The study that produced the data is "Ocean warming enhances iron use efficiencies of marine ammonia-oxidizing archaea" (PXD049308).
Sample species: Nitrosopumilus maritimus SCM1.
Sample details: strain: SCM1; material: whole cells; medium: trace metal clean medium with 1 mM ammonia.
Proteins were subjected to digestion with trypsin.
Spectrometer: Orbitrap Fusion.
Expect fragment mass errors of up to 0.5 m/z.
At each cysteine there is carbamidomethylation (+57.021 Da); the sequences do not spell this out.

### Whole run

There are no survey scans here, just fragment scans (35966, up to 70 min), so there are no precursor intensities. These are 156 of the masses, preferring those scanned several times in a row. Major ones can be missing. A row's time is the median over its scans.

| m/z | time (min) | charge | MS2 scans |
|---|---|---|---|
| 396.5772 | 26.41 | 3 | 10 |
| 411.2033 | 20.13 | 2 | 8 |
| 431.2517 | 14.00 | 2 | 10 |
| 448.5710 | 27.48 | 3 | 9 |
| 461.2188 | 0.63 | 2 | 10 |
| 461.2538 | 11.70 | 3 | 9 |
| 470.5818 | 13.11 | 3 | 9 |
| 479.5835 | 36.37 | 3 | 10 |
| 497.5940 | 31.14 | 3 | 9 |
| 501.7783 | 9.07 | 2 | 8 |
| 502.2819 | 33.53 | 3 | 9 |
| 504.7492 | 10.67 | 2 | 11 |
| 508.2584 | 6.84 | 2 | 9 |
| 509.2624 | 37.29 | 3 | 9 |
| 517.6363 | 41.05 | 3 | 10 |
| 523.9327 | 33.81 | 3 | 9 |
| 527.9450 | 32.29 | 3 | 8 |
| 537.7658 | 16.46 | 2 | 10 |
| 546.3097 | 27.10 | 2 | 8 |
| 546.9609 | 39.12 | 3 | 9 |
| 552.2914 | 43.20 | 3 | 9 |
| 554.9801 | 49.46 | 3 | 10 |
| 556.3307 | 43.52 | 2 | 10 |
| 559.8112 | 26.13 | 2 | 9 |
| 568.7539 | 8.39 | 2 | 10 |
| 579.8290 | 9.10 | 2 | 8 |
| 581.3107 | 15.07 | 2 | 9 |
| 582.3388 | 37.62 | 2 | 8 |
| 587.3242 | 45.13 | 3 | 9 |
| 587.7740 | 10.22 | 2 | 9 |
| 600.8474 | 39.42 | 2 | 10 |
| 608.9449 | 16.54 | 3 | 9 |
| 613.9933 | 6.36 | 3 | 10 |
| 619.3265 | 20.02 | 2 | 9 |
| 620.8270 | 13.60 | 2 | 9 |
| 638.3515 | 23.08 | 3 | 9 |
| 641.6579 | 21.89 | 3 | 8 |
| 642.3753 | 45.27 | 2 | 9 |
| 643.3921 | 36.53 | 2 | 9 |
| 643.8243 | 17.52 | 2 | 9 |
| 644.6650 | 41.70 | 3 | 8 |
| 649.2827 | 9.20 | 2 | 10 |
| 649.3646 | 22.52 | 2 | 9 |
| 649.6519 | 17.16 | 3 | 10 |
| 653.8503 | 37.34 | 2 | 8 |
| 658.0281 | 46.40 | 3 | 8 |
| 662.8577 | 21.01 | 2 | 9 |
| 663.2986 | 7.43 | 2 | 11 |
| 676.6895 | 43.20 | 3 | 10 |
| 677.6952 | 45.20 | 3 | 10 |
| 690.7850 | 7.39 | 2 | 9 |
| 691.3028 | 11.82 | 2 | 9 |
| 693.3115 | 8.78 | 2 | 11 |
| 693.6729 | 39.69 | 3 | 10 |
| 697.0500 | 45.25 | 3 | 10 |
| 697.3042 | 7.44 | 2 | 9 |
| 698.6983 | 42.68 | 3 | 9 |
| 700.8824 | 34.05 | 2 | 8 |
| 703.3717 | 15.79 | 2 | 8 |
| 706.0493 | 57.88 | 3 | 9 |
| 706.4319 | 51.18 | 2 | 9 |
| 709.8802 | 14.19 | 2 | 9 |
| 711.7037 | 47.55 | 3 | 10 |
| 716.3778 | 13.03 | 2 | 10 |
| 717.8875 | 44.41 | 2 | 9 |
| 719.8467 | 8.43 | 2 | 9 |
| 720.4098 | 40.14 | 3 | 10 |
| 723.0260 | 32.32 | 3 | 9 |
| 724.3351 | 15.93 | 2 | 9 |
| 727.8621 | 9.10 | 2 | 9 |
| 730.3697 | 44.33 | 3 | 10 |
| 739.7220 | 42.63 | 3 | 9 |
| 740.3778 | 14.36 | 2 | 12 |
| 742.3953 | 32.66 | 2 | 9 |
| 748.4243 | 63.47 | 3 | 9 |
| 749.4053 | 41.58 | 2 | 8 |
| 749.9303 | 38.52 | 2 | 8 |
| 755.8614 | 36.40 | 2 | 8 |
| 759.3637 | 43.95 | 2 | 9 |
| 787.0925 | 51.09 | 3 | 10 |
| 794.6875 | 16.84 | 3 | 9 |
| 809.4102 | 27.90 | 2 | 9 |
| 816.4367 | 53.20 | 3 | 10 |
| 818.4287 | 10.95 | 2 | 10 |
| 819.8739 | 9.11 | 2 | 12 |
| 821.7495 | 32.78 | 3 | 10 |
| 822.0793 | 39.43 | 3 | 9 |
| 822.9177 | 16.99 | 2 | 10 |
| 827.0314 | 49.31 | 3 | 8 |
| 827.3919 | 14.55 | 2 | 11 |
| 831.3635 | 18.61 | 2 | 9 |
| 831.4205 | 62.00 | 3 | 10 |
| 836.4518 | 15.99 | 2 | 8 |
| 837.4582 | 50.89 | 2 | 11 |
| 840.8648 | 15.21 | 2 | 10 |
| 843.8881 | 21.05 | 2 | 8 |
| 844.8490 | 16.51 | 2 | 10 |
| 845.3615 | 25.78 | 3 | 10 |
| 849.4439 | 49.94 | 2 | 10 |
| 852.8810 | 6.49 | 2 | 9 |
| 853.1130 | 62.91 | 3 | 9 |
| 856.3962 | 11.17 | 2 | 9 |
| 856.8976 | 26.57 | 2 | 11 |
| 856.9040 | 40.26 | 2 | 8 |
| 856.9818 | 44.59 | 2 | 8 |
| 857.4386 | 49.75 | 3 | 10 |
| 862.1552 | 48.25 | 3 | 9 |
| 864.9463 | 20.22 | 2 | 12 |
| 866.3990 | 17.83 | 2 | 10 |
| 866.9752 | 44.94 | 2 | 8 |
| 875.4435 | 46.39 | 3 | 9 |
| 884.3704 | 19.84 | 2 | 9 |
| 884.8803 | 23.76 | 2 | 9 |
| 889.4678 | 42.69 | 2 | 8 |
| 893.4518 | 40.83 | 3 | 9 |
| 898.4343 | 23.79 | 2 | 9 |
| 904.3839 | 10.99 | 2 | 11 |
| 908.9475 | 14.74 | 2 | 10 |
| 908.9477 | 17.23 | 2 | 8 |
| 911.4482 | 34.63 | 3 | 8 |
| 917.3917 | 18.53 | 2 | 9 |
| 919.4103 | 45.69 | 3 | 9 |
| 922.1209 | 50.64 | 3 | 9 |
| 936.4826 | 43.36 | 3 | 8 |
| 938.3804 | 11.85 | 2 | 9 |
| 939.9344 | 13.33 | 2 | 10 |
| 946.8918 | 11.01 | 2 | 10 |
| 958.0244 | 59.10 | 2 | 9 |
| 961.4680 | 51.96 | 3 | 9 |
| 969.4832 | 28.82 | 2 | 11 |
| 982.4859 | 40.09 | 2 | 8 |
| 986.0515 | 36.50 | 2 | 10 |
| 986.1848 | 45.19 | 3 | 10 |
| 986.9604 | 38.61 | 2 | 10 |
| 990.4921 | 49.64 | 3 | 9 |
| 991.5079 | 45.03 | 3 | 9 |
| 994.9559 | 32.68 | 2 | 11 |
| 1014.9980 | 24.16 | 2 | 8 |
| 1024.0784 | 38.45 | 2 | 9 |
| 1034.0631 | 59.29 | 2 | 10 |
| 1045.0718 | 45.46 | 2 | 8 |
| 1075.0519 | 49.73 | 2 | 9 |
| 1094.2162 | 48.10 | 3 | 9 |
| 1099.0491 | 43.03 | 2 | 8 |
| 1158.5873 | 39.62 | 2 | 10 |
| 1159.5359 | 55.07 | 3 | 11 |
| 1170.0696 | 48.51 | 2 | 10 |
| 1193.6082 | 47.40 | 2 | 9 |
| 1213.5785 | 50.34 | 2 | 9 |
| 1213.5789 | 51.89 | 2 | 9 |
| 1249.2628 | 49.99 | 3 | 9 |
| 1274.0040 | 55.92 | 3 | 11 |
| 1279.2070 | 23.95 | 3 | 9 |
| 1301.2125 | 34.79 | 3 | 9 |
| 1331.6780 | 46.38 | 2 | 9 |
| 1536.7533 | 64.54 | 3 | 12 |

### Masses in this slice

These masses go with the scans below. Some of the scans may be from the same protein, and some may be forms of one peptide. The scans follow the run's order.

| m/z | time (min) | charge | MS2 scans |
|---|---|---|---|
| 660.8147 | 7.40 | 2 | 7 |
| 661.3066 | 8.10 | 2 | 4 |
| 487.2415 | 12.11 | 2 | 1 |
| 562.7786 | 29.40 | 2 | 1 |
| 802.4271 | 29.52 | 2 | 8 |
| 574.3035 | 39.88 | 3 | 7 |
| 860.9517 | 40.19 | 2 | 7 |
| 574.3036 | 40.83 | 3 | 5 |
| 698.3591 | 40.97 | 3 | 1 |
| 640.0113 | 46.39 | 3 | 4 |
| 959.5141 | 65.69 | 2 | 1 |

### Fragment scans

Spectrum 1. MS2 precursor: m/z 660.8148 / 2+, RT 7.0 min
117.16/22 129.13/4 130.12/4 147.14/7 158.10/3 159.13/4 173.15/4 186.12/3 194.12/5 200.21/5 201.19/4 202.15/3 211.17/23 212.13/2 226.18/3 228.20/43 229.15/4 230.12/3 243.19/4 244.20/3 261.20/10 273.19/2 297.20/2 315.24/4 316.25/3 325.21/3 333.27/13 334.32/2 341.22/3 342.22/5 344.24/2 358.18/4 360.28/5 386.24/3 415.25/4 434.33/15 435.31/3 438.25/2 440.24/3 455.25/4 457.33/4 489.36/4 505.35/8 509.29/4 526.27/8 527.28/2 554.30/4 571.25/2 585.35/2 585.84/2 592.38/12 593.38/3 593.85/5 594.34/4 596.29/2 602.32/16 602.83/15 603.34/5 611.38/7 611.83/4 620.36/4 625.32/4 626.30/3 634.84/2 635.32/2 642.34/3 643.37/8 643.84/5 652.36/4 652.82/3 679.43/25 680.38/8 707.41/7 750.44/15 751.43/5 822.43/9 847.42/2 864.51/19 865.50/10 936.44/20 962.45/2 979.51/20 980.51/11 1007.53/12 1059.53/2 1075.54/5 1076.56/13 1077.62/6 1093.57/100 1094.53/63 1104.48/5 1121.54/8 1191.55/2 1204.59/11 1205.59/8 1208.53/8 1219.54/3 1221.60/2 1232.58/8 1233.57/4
Interpretation: VQNDNASSATWK
Estimated probability: 99%
Fragment matches: y1-H2O at 129.13 | y1 at 147.14 | imm(W) at 159.13 | a2 at 200.21 | b2-NH3 at 211.17 | b2 at 228.20 | y2-H2O at 315.24 | b3-NH3 at 325.21 | y2 at 333.27 | b3 at 342.22 | y3 at 434.33 | y3 isotope at 435.31 | b4-NH3 at 440.24 | b4 at 457.33 | y4 at 505.35 | b5-NH3 at 554.30 | b5 at 571.25 | y5 at 592.38 | y5 isotope at 593.38 | y11-H2O++ at 602.32 | y11++ at 611.38 | b6-NH3 at 625.32 | b6 at 642.34 | y6 at 679.43 | y6 isotope at 680.38 | y7 at 750.44 | y7 isotope at 751.43 | y8-NH3 at 847.42 | y8 at 864.51 | y8 isotope at 865.50 | y9-NH3 at 962.45 | y9 at 979.51 | y9 isotope at 980.51 | y10-H2O at 1075.54 | y10-NH3 at 1076.56 | y10-NH3 isotope at 1077.62 | y10 at 1093.57 | y10 isotope at 1094.53 | y11-NH3 at 1204.59 | y11-NH3 isotope at 1205.59 | y11 at 1221.60

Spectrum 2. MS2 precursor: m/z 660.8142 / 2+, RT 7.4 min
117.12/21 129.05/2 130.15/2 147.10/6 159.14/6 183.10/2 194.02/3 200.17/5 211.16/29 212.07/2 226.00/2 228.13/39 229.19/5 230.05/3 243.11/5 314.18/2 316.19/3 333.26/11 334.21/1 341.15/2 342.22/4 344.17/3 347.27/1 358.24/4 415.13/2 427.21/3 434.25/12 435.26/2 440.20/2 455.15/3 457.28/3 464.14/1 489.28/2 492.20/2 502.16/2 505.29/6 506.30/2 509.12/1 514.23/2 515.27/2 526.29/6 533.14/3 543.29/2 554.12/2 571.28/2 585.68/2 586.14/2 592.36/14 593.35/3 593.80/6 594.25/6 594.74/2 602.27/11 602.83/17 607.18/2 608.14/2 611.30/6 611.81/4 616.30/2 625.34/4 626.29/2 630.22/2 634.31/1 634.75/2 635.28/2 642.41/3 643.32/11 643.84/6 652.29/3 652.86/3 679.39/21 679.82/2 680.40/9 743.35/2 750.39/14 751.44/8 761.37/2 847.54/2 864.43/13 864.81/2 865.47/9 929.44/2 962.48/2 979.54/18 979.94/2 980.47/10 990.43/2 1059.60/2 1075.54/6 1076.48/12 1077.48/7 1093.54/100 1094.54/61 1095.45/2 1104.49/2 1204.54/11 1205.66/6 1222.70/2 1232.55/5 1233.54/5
The same precursor as scan 1 and at about the same time. The peaks in common include that scan's y4, y5, y6, y7, y8, y9, y10 and y11++.
Interpretation: VQNDNASSATWK
Estimated probability: 99%
Fragment matches: y1-NH3 at 130.15 | y1 at 147.10 | imm(W) at 159.14 | a2 at 200.17 | b2-NH3 at 211.16 | b2 at 228.13 | a3 at 314.18 | y2-NH3 at 316.19 | y2 at 333.26 | b3 at 342.22 | y3 at 434.25 | y3 isotope at 435.26 | b4 at 457.28 | y4 at 505.29 | y4 isotope at 506.30 | b5 at 571.28 | y5 at 592.36 | y5 isotope at 593.35 | y11-H2O++ at 602.27 | y11++ at 611.30 | b6-NH3 at 625.34 | b6-NH3 isotope at 626.29 | b6 at 642.41 | y6 at 679.39 | y7 at 750.39 | y7 isotope at 751.44 | y8 at 864.43 | y9-NH3 at 962.48 | y9 at 979.54 | y10-H2O at 1075.54 | y10-NH3 at 1076.48 | y10-NH3 isotope at 1077.48 | y10 at 1093.54 | y10 isotope at 1094.54 | y11-NH3 at 1204.54 | y11-NH3 isotope at 1205.66

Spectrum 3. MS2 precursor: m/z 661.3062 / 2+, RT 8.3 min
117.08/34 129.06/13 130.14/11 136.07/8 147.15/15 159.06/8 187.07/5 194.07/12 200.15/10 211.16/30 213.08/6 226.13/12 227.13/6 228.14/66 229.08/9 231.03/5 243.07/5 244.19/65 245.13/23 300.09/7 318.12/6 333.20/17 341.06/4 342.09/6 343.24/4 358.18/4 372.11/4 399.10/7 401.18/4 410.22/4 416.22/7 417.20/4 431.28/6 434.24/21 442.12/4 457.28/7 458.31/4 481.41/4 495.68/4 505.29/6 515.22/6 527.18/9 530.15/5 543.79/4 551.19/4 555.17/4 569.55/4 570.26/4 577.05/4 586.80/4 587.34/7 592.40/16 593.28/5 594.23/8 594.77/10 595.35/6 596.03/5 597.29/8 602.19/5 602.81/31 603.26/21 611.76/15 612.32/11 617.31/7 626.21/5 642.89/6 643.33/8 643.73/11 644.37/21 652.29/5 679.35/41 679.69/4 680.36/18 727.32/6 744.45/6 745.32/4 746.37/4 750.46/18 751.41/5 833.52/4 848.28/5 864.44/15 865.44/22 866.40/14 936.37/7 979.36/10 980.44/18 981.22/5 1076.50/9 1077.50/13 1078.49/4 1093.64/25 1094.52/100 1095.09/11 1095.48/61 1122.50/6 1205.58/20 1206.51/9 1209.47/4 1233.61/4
Against scan 1, this peptide measures about 0.98 Da heavier. Recurring here: that scan's y1, y2, y3, y4, y5, y6, y7 and y11++.
Interpretation: VQNDN(deam)ASSATWK
Estimated probability: 70%
Close rivals: VQN(deam)DNASSATWK (confidence 25%)
The peaks do not settle the modification site.
Fragment matches for the first candidate: y1-H2O at 129.06 | y1 at 147.15 | imm(W) at 159.06 | a2 at 200.15 | b2-NH3 at 211.16 | b2 at 228.14 | y2 at 333.20 | y3-H2O at 416.22 | y3 at 434.24 | b4 at 457.28 | y4 at 505.29 | b5-NH3 at 555.17 | y5 at 592.40 | y5 isotope at 593.28 | y11-H2O++ at 602.81 | y11++ at 611.76 | b6-NH3 at 626.21 | b6 at 643.33 | parent-H2O++ at 652.29 | y6 at 679.35 | y7 at 750.46 | y7 isotope at 751.41 | y8 at 865.44 | y8 isotope at 866.40 | y9 at 980.44 | y10-H2O at 1076.50 | y10-NH3 at 1077.50 | y10-NH3 isotope at 1078.49 | y10 at 1094.52 | y11-NH3 at 1205.58 | y11-NH3 isotope at 1206.51

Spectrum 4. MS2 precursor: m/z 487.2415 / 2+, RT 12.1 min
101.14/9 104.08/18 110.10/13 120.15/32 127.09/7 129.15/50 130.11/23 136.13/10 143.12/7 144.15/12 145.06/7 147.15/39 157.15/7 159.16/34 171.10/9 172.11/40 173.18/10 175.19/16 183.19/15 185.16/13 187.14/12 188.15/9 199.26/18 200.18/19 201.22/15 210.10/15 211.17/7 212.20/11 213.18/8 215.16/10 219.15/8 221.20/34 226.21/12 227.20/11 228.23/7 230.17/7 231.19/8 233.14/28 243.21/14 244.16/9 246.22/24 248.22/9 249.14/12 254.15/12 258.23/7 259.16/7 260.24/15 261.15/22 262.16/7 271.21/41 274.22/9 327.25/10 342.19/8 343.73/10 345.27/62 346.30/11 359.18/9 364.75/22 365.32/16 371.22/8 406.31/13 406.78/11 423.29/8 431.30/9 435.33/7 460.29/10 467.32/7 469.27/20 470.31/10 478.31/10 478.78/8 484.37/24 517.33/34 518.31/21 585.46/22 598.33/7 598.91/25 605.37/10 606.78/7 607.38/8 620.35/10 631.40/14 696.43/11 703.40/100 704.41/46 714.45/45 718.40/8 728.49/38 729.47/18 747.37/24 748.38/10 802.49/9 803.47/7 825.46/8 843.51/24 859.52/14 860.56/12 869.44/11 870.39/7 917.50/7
Interpretation: NGVWGDPTK
Estimated probability: 99%
Fragment matches: y1-H2O at 129.15 | a2 at 144.15 | y1 at 147.15 | imm(W) at 159.16 | b2 at 172.11 | y2-H2O at 230.17 | y2-NH3 at 231.19 | a3 at 243.21 | y2 at 248.22 | b3-NH3 at 254.15 | b3 at 271.21 | y3-H2O at 327.25 | y3 at 345.27 | y4 at 460.29 | parent-H2O++ at 478.31 | y5 at 517.33 | y6 at 703.40 | y6 isotope at 704.41 | y7 at 802.49 | y8 at 859.52

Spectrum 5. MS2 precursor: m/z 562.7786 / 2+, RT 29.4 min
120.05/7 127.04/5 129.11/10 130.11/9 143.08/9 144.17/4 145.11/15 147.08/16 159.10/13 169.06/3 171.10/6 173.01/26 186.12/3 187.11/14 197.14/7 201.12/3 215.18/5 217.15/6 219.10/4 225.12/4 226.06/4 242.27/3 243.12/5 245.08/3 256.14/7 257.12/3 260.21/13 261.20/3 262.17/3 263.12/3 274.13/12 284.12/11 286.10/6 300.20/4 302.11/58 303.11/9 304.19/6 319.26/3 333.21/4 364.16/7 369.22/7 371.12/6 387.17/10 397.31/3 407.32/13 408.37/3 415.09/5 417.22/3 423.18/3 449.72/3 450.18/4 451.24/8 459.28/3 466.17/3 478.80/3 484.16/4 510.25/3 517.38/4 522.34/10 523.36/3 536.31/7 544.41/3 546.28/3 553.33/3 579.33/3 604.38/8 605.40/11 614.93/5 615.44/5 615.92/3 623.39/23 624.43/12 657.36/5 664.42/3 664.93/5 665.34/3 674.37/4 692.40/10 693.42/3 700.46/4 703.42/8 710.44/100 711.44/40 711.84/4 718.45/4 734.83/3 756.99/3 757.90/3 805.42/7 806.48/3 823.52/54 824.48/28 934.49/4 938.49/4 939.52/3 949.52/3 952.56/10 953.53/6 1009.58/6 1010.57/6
Interpretation: N(deam)GELSTDFLK
Estimated probability: 99%
Fragment matches: imm(F) at 120.05 | y1-H2O at 129.11 | a2 at 145.11 | y1 at 147.08 | b2 at 173.01 | y2-H2O at 242.27 | y2 at 260.21 | a3 at 274.13 | b3-H2O at 284.12 | b3 at 302.11 | a4 at 387.17 | b4-H2O at 397.31 | y3 at 407.32 | y3 isotope at 408.37 | b5-H2O at 484.16 | y4 at 522.34 | y4 isotope at 523.36 | y5-H2O at 605.40 | y5 at 623.39 | y5 isotope at 624.43 | y6-H2O at 692.40 | y6 at 710.44 | y6 isotope at 711.44 | y7 at 823.52 | y7 isotope at 824.48 | y8-H2O at 934.49 | y8 at 952.56 | y8 isotope at 953.53 | y9 at 1009.58

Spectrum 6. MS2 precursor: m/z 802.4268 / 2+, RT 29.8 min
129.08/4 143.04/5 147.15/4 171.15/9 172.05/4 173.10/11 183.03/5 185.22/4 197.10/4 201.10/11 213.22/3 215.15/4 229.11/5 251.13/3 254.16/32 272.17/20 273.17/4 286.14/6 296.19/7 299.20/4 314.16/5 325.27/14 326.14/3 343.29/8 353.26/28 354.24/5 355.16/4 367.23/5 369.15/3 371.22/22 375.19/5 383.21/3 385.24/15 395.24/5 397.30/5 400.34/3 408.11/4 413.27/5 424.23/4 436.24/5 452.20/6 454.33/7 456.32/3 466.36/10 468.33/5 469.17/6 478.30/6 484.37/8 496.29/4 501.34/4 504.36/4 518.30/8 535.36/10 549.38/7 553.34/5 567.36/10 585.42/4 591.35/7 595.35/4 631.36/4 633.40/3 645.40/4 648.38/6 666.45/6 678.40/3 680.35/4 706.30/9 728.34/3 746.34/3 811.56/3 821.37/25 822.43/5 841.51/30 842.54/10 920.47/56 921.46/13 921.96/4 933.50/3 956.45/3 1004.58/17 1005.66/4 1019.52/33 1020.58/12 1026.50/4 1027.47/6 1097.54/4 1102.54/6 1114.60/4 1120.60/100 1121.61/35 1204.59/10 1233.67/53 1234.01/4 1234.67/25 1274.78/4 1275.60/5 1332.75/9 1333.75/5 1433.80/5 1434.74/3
Interpretation: VATVITVVDDSEVEK
Estimated probability: 99%
Fragment matches: y1 at 147.15 | b2 at 171.15 | b3-H2O at 254.16 | b3 at 272.17 | a4 at 343.29 | b4-H2O at 353.26 | b4 at 371.22 | y3 at 375.19 | a5 at 456.32 | b5-H2O at 466.36 | b5 at 484.37 | y4 at 504.36 | b6-H2O at 567.36 | b6 at 585.42 | y5 at 591.35 | b7-H2O at 666.45 | y6 at 706.30 | y7 at 821.37 | y7 isotope at 822.43 | y8 at 920.47 | y8 isotope at 921.46 | y9 at 1019.52 | y9 isotope at 1020.58 | y10-H2O at 1102.54 | y10 at 1120.60 | y10 isotope at 1121.61 | y11 at 1233.67 | y12 at 1332.75 | y12 isotope at 1333.75 | y13 at 1433.80 | y13 isotope at 1434.74

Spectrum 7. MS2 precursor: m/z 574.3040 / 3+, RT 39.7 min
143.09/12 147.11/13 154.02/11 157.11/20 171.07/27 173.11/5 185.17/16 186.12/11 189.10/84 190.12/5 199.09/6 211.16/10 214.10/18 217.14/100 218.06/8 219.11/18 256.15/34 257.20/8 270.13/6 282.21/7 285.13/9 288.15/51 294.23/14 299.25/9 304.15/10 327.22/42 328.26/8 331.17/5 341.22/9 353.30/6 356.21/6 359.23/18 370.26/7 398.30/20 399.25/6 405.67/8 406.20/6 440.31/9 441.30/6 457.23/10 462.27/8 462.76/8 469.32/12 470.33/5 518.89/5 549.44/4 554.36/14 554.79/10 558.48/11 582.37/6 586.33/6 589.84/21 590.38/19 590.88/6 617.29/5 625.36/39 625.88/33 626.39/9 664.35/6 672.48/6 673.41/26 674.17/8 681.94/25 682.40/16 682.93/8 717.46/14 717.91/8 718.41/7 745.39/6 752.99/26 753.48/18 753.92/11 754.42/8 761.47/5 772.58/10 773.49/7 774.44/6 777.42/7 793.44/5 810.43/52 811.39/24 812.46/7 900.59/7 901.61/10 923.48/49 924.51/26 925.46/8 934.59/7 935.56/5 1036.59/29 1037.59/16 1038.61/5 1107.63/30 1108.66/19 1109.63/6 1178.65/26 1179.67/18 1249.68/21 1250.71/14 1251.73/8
Interpretation: SEAALAAAIIHSEYFK
Estimated probability: 99%
Fragment matches: y1 at 147.11 | a2 at 189.10 | b2-H2O at 199.09 | b2 at 217.14 | b3-H2O at 270.13 | b3 at 288.15 | y2 at 294.23 | a4 at 331.17 | b4-H2O at 341.22 | b4 at 359.23 | y3-NH3 at 440.31 | y3 at 457.23 | y7++ at 462.27 | y8++ at 518.89 | y9++ at 554.36 | y4 at 586.33 | y10++ at 589.84 | y11++ at 625.36 | y5 at 673.41 | y12++ at 681.94 | y13++ at 717.46 | y14++ at 752.99 | y6-NH3 at 793.44 | y6 at 810.43 | y6 isotope at 811.39 | y7 at 923.48 | y7 isotope at 924.51 | y8 at 1036.59 | y8 isotope at 1037.59 | y9 at 1107.63 | y9 isotope at 1108.66 | y10 at 1178.65 | y10 isotope at 1179.67 | y11 at 1249.68 | y11 isotope at 1250.71

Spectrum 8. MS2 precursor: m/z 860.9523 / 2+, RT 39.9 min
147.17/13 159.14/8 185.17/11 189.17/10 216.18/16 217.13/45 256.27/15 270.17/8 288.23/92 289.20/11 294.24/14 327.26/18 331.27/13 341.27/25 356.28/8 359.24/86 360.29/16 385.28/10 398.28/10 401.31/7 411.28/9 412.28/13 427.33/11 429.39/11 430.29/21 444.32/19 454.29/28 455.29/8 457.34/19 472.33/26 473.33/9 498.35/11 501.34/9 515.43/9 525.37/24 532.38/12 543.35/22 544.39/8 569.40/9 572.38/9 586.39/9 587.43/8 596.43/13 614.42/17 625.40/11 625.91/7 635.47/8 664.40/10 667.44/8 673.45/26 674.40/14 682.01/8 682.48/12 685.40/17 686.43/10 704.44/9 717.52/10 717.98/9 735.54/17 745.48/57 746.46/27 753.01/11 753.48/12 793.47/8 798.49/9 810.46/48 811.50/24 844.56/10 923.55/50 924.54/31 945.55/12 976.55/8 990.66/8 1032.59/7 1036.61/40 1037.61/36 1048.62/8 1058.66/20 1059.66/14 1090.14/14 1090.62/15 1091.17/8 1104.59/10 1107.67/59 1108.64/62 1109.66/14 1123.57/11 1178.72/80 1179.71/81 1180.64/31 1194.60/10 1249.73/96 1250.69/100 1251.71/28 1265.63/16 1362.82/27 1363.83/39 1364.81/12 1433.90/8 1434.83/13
Same neutral mass as scan 7, in a different charge state and at about the same time. The peaks in common include scan 7's y8, y9, y10, y11, y11++, y12++, y13++ and y14++.
Interpretation: SEAALAAAIIHSEYFK
Estimated probability: 99%
Fragment matches: y1 at 147.17 | a2 at 189.17 | b2 at 217.13 | b3-H2O at 270.17 | b3 at 288.23 | y2 at 294.24 | a4 at 331.27 | b4-H2O at 341.27 | b4 at 359.24 | b4 isotope at 360.29 | a5 at 444.32 | b5-H2O at 454.29 | b5-H2O isotope at 455.29 | y3 at 457.34 | b5 at 472.33 | b5 isotope at 473.33 | a6 at 515.43 | b6-H2O at 525.37 | b6 at 543.35 | b6 isotope at 544.39 | y4 at 586.39 | b7-H2O at 596.43 | b7 at 614.42 | y11++ at 625.40 | b8-H2O at 667.44 | y5 at 673.45 | y5 isotope at 674.40 | y12++ at 682.01 | b8 at 685.40 | b8 isotope at 686.43 | y13++ at 717.52 | y14++ at 753.01 | y6-NH3 at 793.47 | b9 at 798.49 | y6 at 810.46 | y6 isotope at 811.50 | y7 at 923.55 | y7 isotope at 924.54 | y8 at 1036.61 | b11 at 1048.62 | y9-NH3 at 1090.62 | y9 at 1107.67 | y10 at 1178.72 | y11 at 1249.73 | y12 at 1362.82 | y13 at 1433.90

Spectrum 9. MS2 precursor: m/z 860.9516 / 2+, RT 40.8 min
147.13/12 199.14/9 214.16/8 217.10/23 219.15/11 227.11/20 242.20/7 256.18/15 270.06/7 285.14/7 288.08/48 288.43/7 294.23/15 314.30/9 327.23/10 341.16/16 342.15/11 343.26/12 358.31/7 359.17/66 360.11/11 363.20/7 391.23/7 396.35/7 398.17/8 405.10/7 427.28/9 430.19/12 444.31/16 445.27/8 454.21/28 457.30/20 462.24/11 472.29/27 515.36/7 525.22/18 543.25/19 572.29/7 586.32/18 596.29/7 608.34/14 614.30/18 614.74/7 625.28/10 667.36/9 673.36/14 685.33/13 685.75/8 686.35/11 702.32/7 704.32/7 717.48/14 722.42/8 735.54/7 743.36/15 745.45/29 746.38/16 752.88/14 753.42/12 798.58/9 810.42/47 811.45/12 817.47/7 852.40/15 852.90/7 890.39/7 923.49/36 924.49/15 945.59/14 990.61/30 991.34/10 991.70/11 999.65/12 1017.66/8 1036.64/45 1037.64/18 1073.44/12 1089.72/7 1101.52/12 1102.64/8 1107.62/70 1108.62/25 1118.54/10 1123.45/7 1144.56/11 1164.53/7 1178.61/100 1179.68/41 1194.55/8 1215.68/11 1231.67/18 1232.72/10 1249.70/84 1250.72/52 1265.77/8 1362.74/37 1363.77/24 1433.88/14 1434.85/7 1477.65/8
The same precursor as scan 8. Shared peaks include scan 8's y7, y8, y9, y10, y11, y12, y13 and y13++.
Interpretation: SEAALAAAIIHSEYFK
Estimated probability: 99%
Fragment matches: y1 at 147.13 | b2-H2O at 199.14 | b2 at 217.10 | b3-H2O at 270.06 | b3 at 288.08 | y2 at 294.23 | b4-H2O at 341.16 | b4 at 359.17 | b4 isotope at 360.11 | a5 at 444.31 | b5-H2O at 454.21 | y3 at 457.30 | b5 at 472.29 | a6 at 515.36 | b6-H2O at 525.22 | b6 at 543.25 | y4 at 586.32 | b7-H2O at 596.29 | b7 at 614.30 | b8-H2O at 667.36 | y5 at 673.36 | b8 at 685.33 | y13++ at 717.48 | b9 at 798.58 | y6 at 810.42 | y6 isotope at 811.45 | y15++ at 817.47 | y7 at 923.49 | y7 isotope at 924.49 | y8 at 1036.64 | y8 isotope at 1037.64 | y9-H2O at 1089.72 | y9 at 1107.62 | y9 isotope at 1108.62 | y10 at 1178.61 | y10 isotope at 1179.68 | y11-H2O at 1231.67 | y11-H2O isotope at 1232.72 | y11 at 1249.70 | y11 isotope at 1250.72 | y12 at 1362.74 | y12 isotope at 1363.77 | y13 at 1433.88 | y13 isotope at 1434.85

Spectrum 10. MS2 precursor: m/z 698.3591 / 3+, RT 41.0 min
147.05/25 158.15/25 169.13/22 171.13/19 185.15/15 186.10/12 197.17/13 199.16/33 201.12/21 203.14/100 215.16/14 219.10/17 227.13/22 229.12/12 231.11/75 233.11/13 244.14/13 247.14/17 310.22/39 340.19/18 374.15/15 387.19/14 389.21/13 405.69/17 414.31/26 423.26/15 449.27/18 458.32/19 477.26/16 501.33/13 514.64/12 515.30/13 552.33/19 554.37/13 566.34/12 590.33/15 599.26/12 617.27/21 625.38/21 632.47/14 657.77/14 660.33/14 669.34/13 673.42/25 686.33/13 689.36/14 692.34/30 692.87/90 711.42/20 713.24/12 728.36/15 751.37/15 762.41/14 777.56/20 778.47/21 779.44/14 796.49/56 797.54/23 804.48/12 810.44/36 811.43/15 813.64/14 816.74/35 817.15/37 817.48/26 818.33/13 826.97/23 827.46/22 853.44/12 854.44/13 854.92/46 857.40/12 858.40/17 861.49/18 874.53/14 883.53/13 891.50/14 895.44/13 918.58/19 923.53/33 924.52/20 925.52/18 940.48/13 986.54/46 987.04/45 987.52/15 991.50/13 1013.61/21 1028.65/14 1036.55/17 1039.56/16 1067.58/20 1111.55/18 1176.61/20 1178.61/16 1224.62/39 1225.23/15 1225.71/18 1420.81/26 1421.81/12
Compared with scan 7, this peptide measures about 372.17 Da heavier. Recurring here: that scan's y1, y5, y6, y7, y8, y9++, y10 and y11++. Moved by the same mass: scan 7's b3 to 660.33 (b6 here).
Interpretation: EDKSEAALAAAIIHSEYFK
Estimated probability: 98%
Fragment matches: y1 at 147.05 | b2-H2O at 227.13 | b9++ at 458.32 | y9++ at 554.37 | y11++ at 625.38 | b6 at 660.33 | y5 at 673.42 | y6 at 810.44 | y6 isotope at 811.43 | y15++ at 817.15 | b8-NH3 at 827.46 | b17-H2O++ at 891.50 | y7 at 923.53 | y7 isotope at 924.52 | b10 at 986.54 | y8 at 1036.55 | b11-H2O at 1039.56 | y10 at 1178.61 | b14 at 1420.81 | b14 isotope at 1421.81

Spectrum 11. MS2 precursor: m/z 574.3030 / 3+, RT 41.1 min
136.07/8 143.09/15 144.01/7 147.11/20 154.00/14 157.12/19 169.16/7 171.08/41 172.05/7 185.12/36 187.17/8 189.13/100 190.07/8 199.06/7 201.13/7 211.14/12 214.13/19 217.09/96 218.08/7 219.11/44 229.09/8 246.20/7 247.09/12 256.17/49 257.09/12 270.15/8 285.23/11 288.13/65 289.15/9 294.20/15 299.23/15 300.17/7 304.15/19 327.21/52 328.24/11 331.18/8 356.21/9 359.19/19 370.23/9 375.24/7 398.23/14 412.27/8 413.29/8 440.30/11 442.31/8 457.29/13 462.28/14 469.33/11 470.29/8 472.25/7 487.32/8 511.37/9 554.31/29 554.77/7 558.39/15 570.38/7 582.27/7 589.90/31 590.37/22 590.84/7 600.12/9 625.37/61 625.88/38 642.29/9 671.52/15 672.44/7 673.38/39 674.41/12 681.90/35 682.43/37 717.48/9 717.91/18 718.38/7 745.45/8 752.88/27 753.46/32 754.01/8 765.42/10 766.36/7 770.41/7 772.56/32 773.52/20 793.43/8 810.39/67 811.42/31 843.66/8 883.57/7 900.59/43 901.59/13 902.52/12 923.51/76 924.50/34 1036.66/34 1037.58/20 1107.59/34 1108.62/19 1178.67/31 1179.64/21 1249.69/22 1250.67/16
The same neutral mass as scan 9, at another charge and at about the same time. Recurring here: scan 9's y5, y6, y7, y8, y9, y10, y11 and y13++.
Interpretation: SEAALAAAIIHSEYFK
Estimated probability: 99%
Fragment matches: imm(Y) at 136.07 | y1 at 147.11 | a2 at 189.13 | b2-H2O at 199.06 | b2 at 217.09 | b3-H2O at 270.15 | b3 at 288.13 | y2 at 294.20 | a4 at 331.18 | b4 at 359.19 | y9+++ at 370.23 | y3 at 457.29 | y7++ at 462.28 | b5 at 472.25 | y9++ at 554.31 | y10++ at 589.90 | y11++ at 625.37 | y5 at 673.38 | y5 isotope at 674.41 | y12++ at 681.90 | y13++ at 717.48 | y14++ at 752.88 | y6-NH3 at 793.43 | y6 at 810.39 | y6 isotope at 811.42 | y7 at 923.51 | y7 isotope at 924.50 | y8 at 1036.66 | y8 isotope at 1037.58 | y9 at 1107.59 | y9 isotope at 1108.62 | y10 at 1178.67 | y10 isotope at 1179.64 | y11 at 1249.69 | y11 isotope at 1250.67

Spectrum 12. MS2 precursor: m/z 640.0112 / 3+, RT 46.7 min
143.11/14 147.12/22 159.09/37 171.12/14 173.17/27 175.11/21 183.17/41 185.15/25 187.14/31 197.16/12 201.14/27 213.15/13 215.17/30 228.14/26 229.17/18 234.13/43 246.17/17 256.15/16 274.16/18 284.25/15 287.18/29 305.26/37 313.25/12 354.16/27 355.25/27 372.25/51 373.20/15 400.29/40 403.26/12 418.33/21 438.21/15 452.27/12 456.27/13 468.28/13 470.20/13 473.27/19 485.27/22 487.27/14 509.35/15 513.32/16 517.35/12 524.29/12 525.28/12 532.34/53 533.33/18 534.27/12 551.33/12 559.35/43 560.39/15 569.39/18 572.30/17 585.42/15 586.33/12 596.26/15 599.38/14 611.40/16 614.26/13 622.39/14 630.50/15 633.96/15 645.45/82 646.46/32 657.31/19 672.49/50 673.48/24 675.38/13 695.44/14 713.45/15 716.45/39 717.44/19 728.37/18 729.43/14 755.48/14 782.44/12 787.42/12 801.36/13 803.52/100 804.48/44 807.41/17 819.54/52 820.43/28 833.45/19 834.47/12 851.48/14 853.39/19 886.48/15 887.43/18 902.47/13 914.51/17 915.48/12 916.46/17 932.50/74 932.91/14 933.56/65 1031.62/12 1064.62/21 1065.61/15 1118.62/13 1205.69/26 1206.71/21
Interpretation: GGDGIITVSSVESALNIASK
Estimated probability: 99%
Fragment matches: y1 at 147.12 | y2 at 234.13 | b4 at 287.18 | y3 at 305.26 | a5 at 372.25 | b5 at 400.29 | y4 at 418.33 | b6 at 513.32 | y5 at 532.34 | y5 isotope at 533.33 | y6 at 645.45 | y6 isotope at 646.46 | b8-H2O at 695.44 | b8 at 713.45 | y7 at 716.45 | y7 isotope at 717.44 | b9-H2O at 782.44 | y8 at 803.52 | y8 isotope at 804.48 | b19++ at 886.48 | b10 at 887.43 | y18++ at 902.47 | y9-H2O at 914.51 | y9 at 932.50 | y10 at 1031.62 | y11 at 1118.62 | y12 at 1205.69 | y12 isotope at 1206.71

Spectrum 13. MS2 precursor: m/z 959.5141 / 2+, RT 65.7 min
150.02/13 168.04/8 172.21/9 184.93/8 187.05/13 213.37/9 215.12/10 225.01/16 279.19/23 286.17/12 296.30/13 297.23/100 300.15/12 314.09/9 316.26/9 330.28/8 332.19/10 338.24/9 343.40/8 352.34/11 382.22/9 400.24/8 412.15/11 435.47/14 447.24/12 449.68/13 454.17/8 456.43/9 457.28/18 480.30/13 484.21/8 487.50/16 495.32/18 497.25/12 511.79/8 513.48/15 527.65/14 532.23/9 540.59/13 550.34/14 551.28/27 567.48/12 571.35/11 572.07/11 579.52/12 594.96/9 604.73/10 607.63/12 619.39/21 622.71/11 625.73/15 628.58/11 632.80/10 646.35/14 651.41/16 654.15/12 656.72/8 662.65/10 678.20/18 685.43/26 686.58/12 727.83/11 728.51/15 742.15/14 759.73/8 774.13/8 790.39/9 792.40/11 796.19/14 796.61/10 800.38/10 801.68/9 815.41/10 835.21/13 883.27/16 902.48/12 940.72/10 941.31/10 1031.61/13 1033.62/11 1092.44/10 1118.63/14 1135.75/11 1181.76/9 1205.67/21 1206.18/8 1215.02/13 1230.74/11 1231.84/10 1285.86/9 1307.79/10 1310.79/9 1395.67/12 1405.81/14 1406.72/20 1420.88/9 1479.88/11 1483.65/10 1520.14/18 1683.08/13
Same neutral mass as scan 12, at another charge, but 19 min later. Shared peaks include scan 12's b5, b6, y5, y10, y11, y12 and y18++.
Interpretation: GGDGIITVSSVESALNIASK
Estimated probability: 90%
Fragment matches: b5-H2O at 382.22 | b5 at 400.24 | b6-H2O at 495.32 | b6 at 513.48 | y5 at 532.23 | a8 at 685.43 | y15++ at 759.73 | b9 at 800.38 | y18++ at 902.48 | y10 at 1031.61 | y11 at 1118.63 | y12 at 1205.67 | y14 at 1405.81

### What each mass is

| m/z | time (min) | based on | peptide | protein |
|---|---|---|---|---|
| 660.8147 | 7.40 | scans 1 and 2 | VQNDNASSATWK | Carbamoyl-phosphate synthase L chain ATP-binding (A9A341) |
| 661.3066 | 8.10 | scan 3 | VQNDN(deam)ASSATWK (site uncertain) | Carbamoyl-phosphate synthase L chain ATP-binding (A9A341) |
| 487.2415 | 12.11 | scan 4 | NGVWGDPTK | Creatininase (A9A2Z0) |
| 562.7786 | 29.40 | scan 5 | N(deam)GELSTDFLK | Carbamoyl-phosphate synthase L chain ATP-binding (A9A341) |
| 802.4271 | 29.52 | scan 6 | VATVITVVDDSEVEK | Nitrogen regulatory protein P-II (A9A4W5) |
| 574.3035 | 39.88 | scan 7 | SEAALAAAIIHSEYFK | Carbamoyl-phosphate synthase L chain ATP-binding (A9A341) |
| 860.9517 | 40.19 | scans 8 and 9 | SEAALAAAIIHSEYFK | Carbamoyl-phosphate synthase L chain ATP-binding (A9A341) |
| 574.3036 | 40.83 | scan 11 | SEAALAAAIIHSEYFK | Carbamoyl-phosphate synthase L chain ATP-binding (A9A341) |
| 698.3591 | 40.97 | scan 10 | EDKSEAALAAAIIHSEYFK | Carbamoyl-phosphate synthase L chain ATP-binding (A9A341) |
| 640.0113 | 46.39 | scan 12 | GGDGIITVSSVESALNIASK | Nitrogen regulatory protein P-II (A9A4W5) |
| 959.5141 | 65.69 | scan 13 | GGDGIITVSSVESALNIASK | Nitrogen regulatory protein P-II (A9A4W5) |

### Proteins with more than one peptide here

- Scans 1, 2, 3, 5, 7, 8, 9, 10 and 11: 4 peptides of Carbamoyl-phosphate synthase L chain ATP-binding (Nmar_0273, A9A341). These scans cover residues 433-442, 459-477 and 480-491 of its 495 residues.
- Scans 6, 12 and 13: 2 peptides of Nitrogen regulatory protein P-II (Nmar_1523, A9A4W5). These scans cover residues 61-75 and 89-108 of its 115 residues.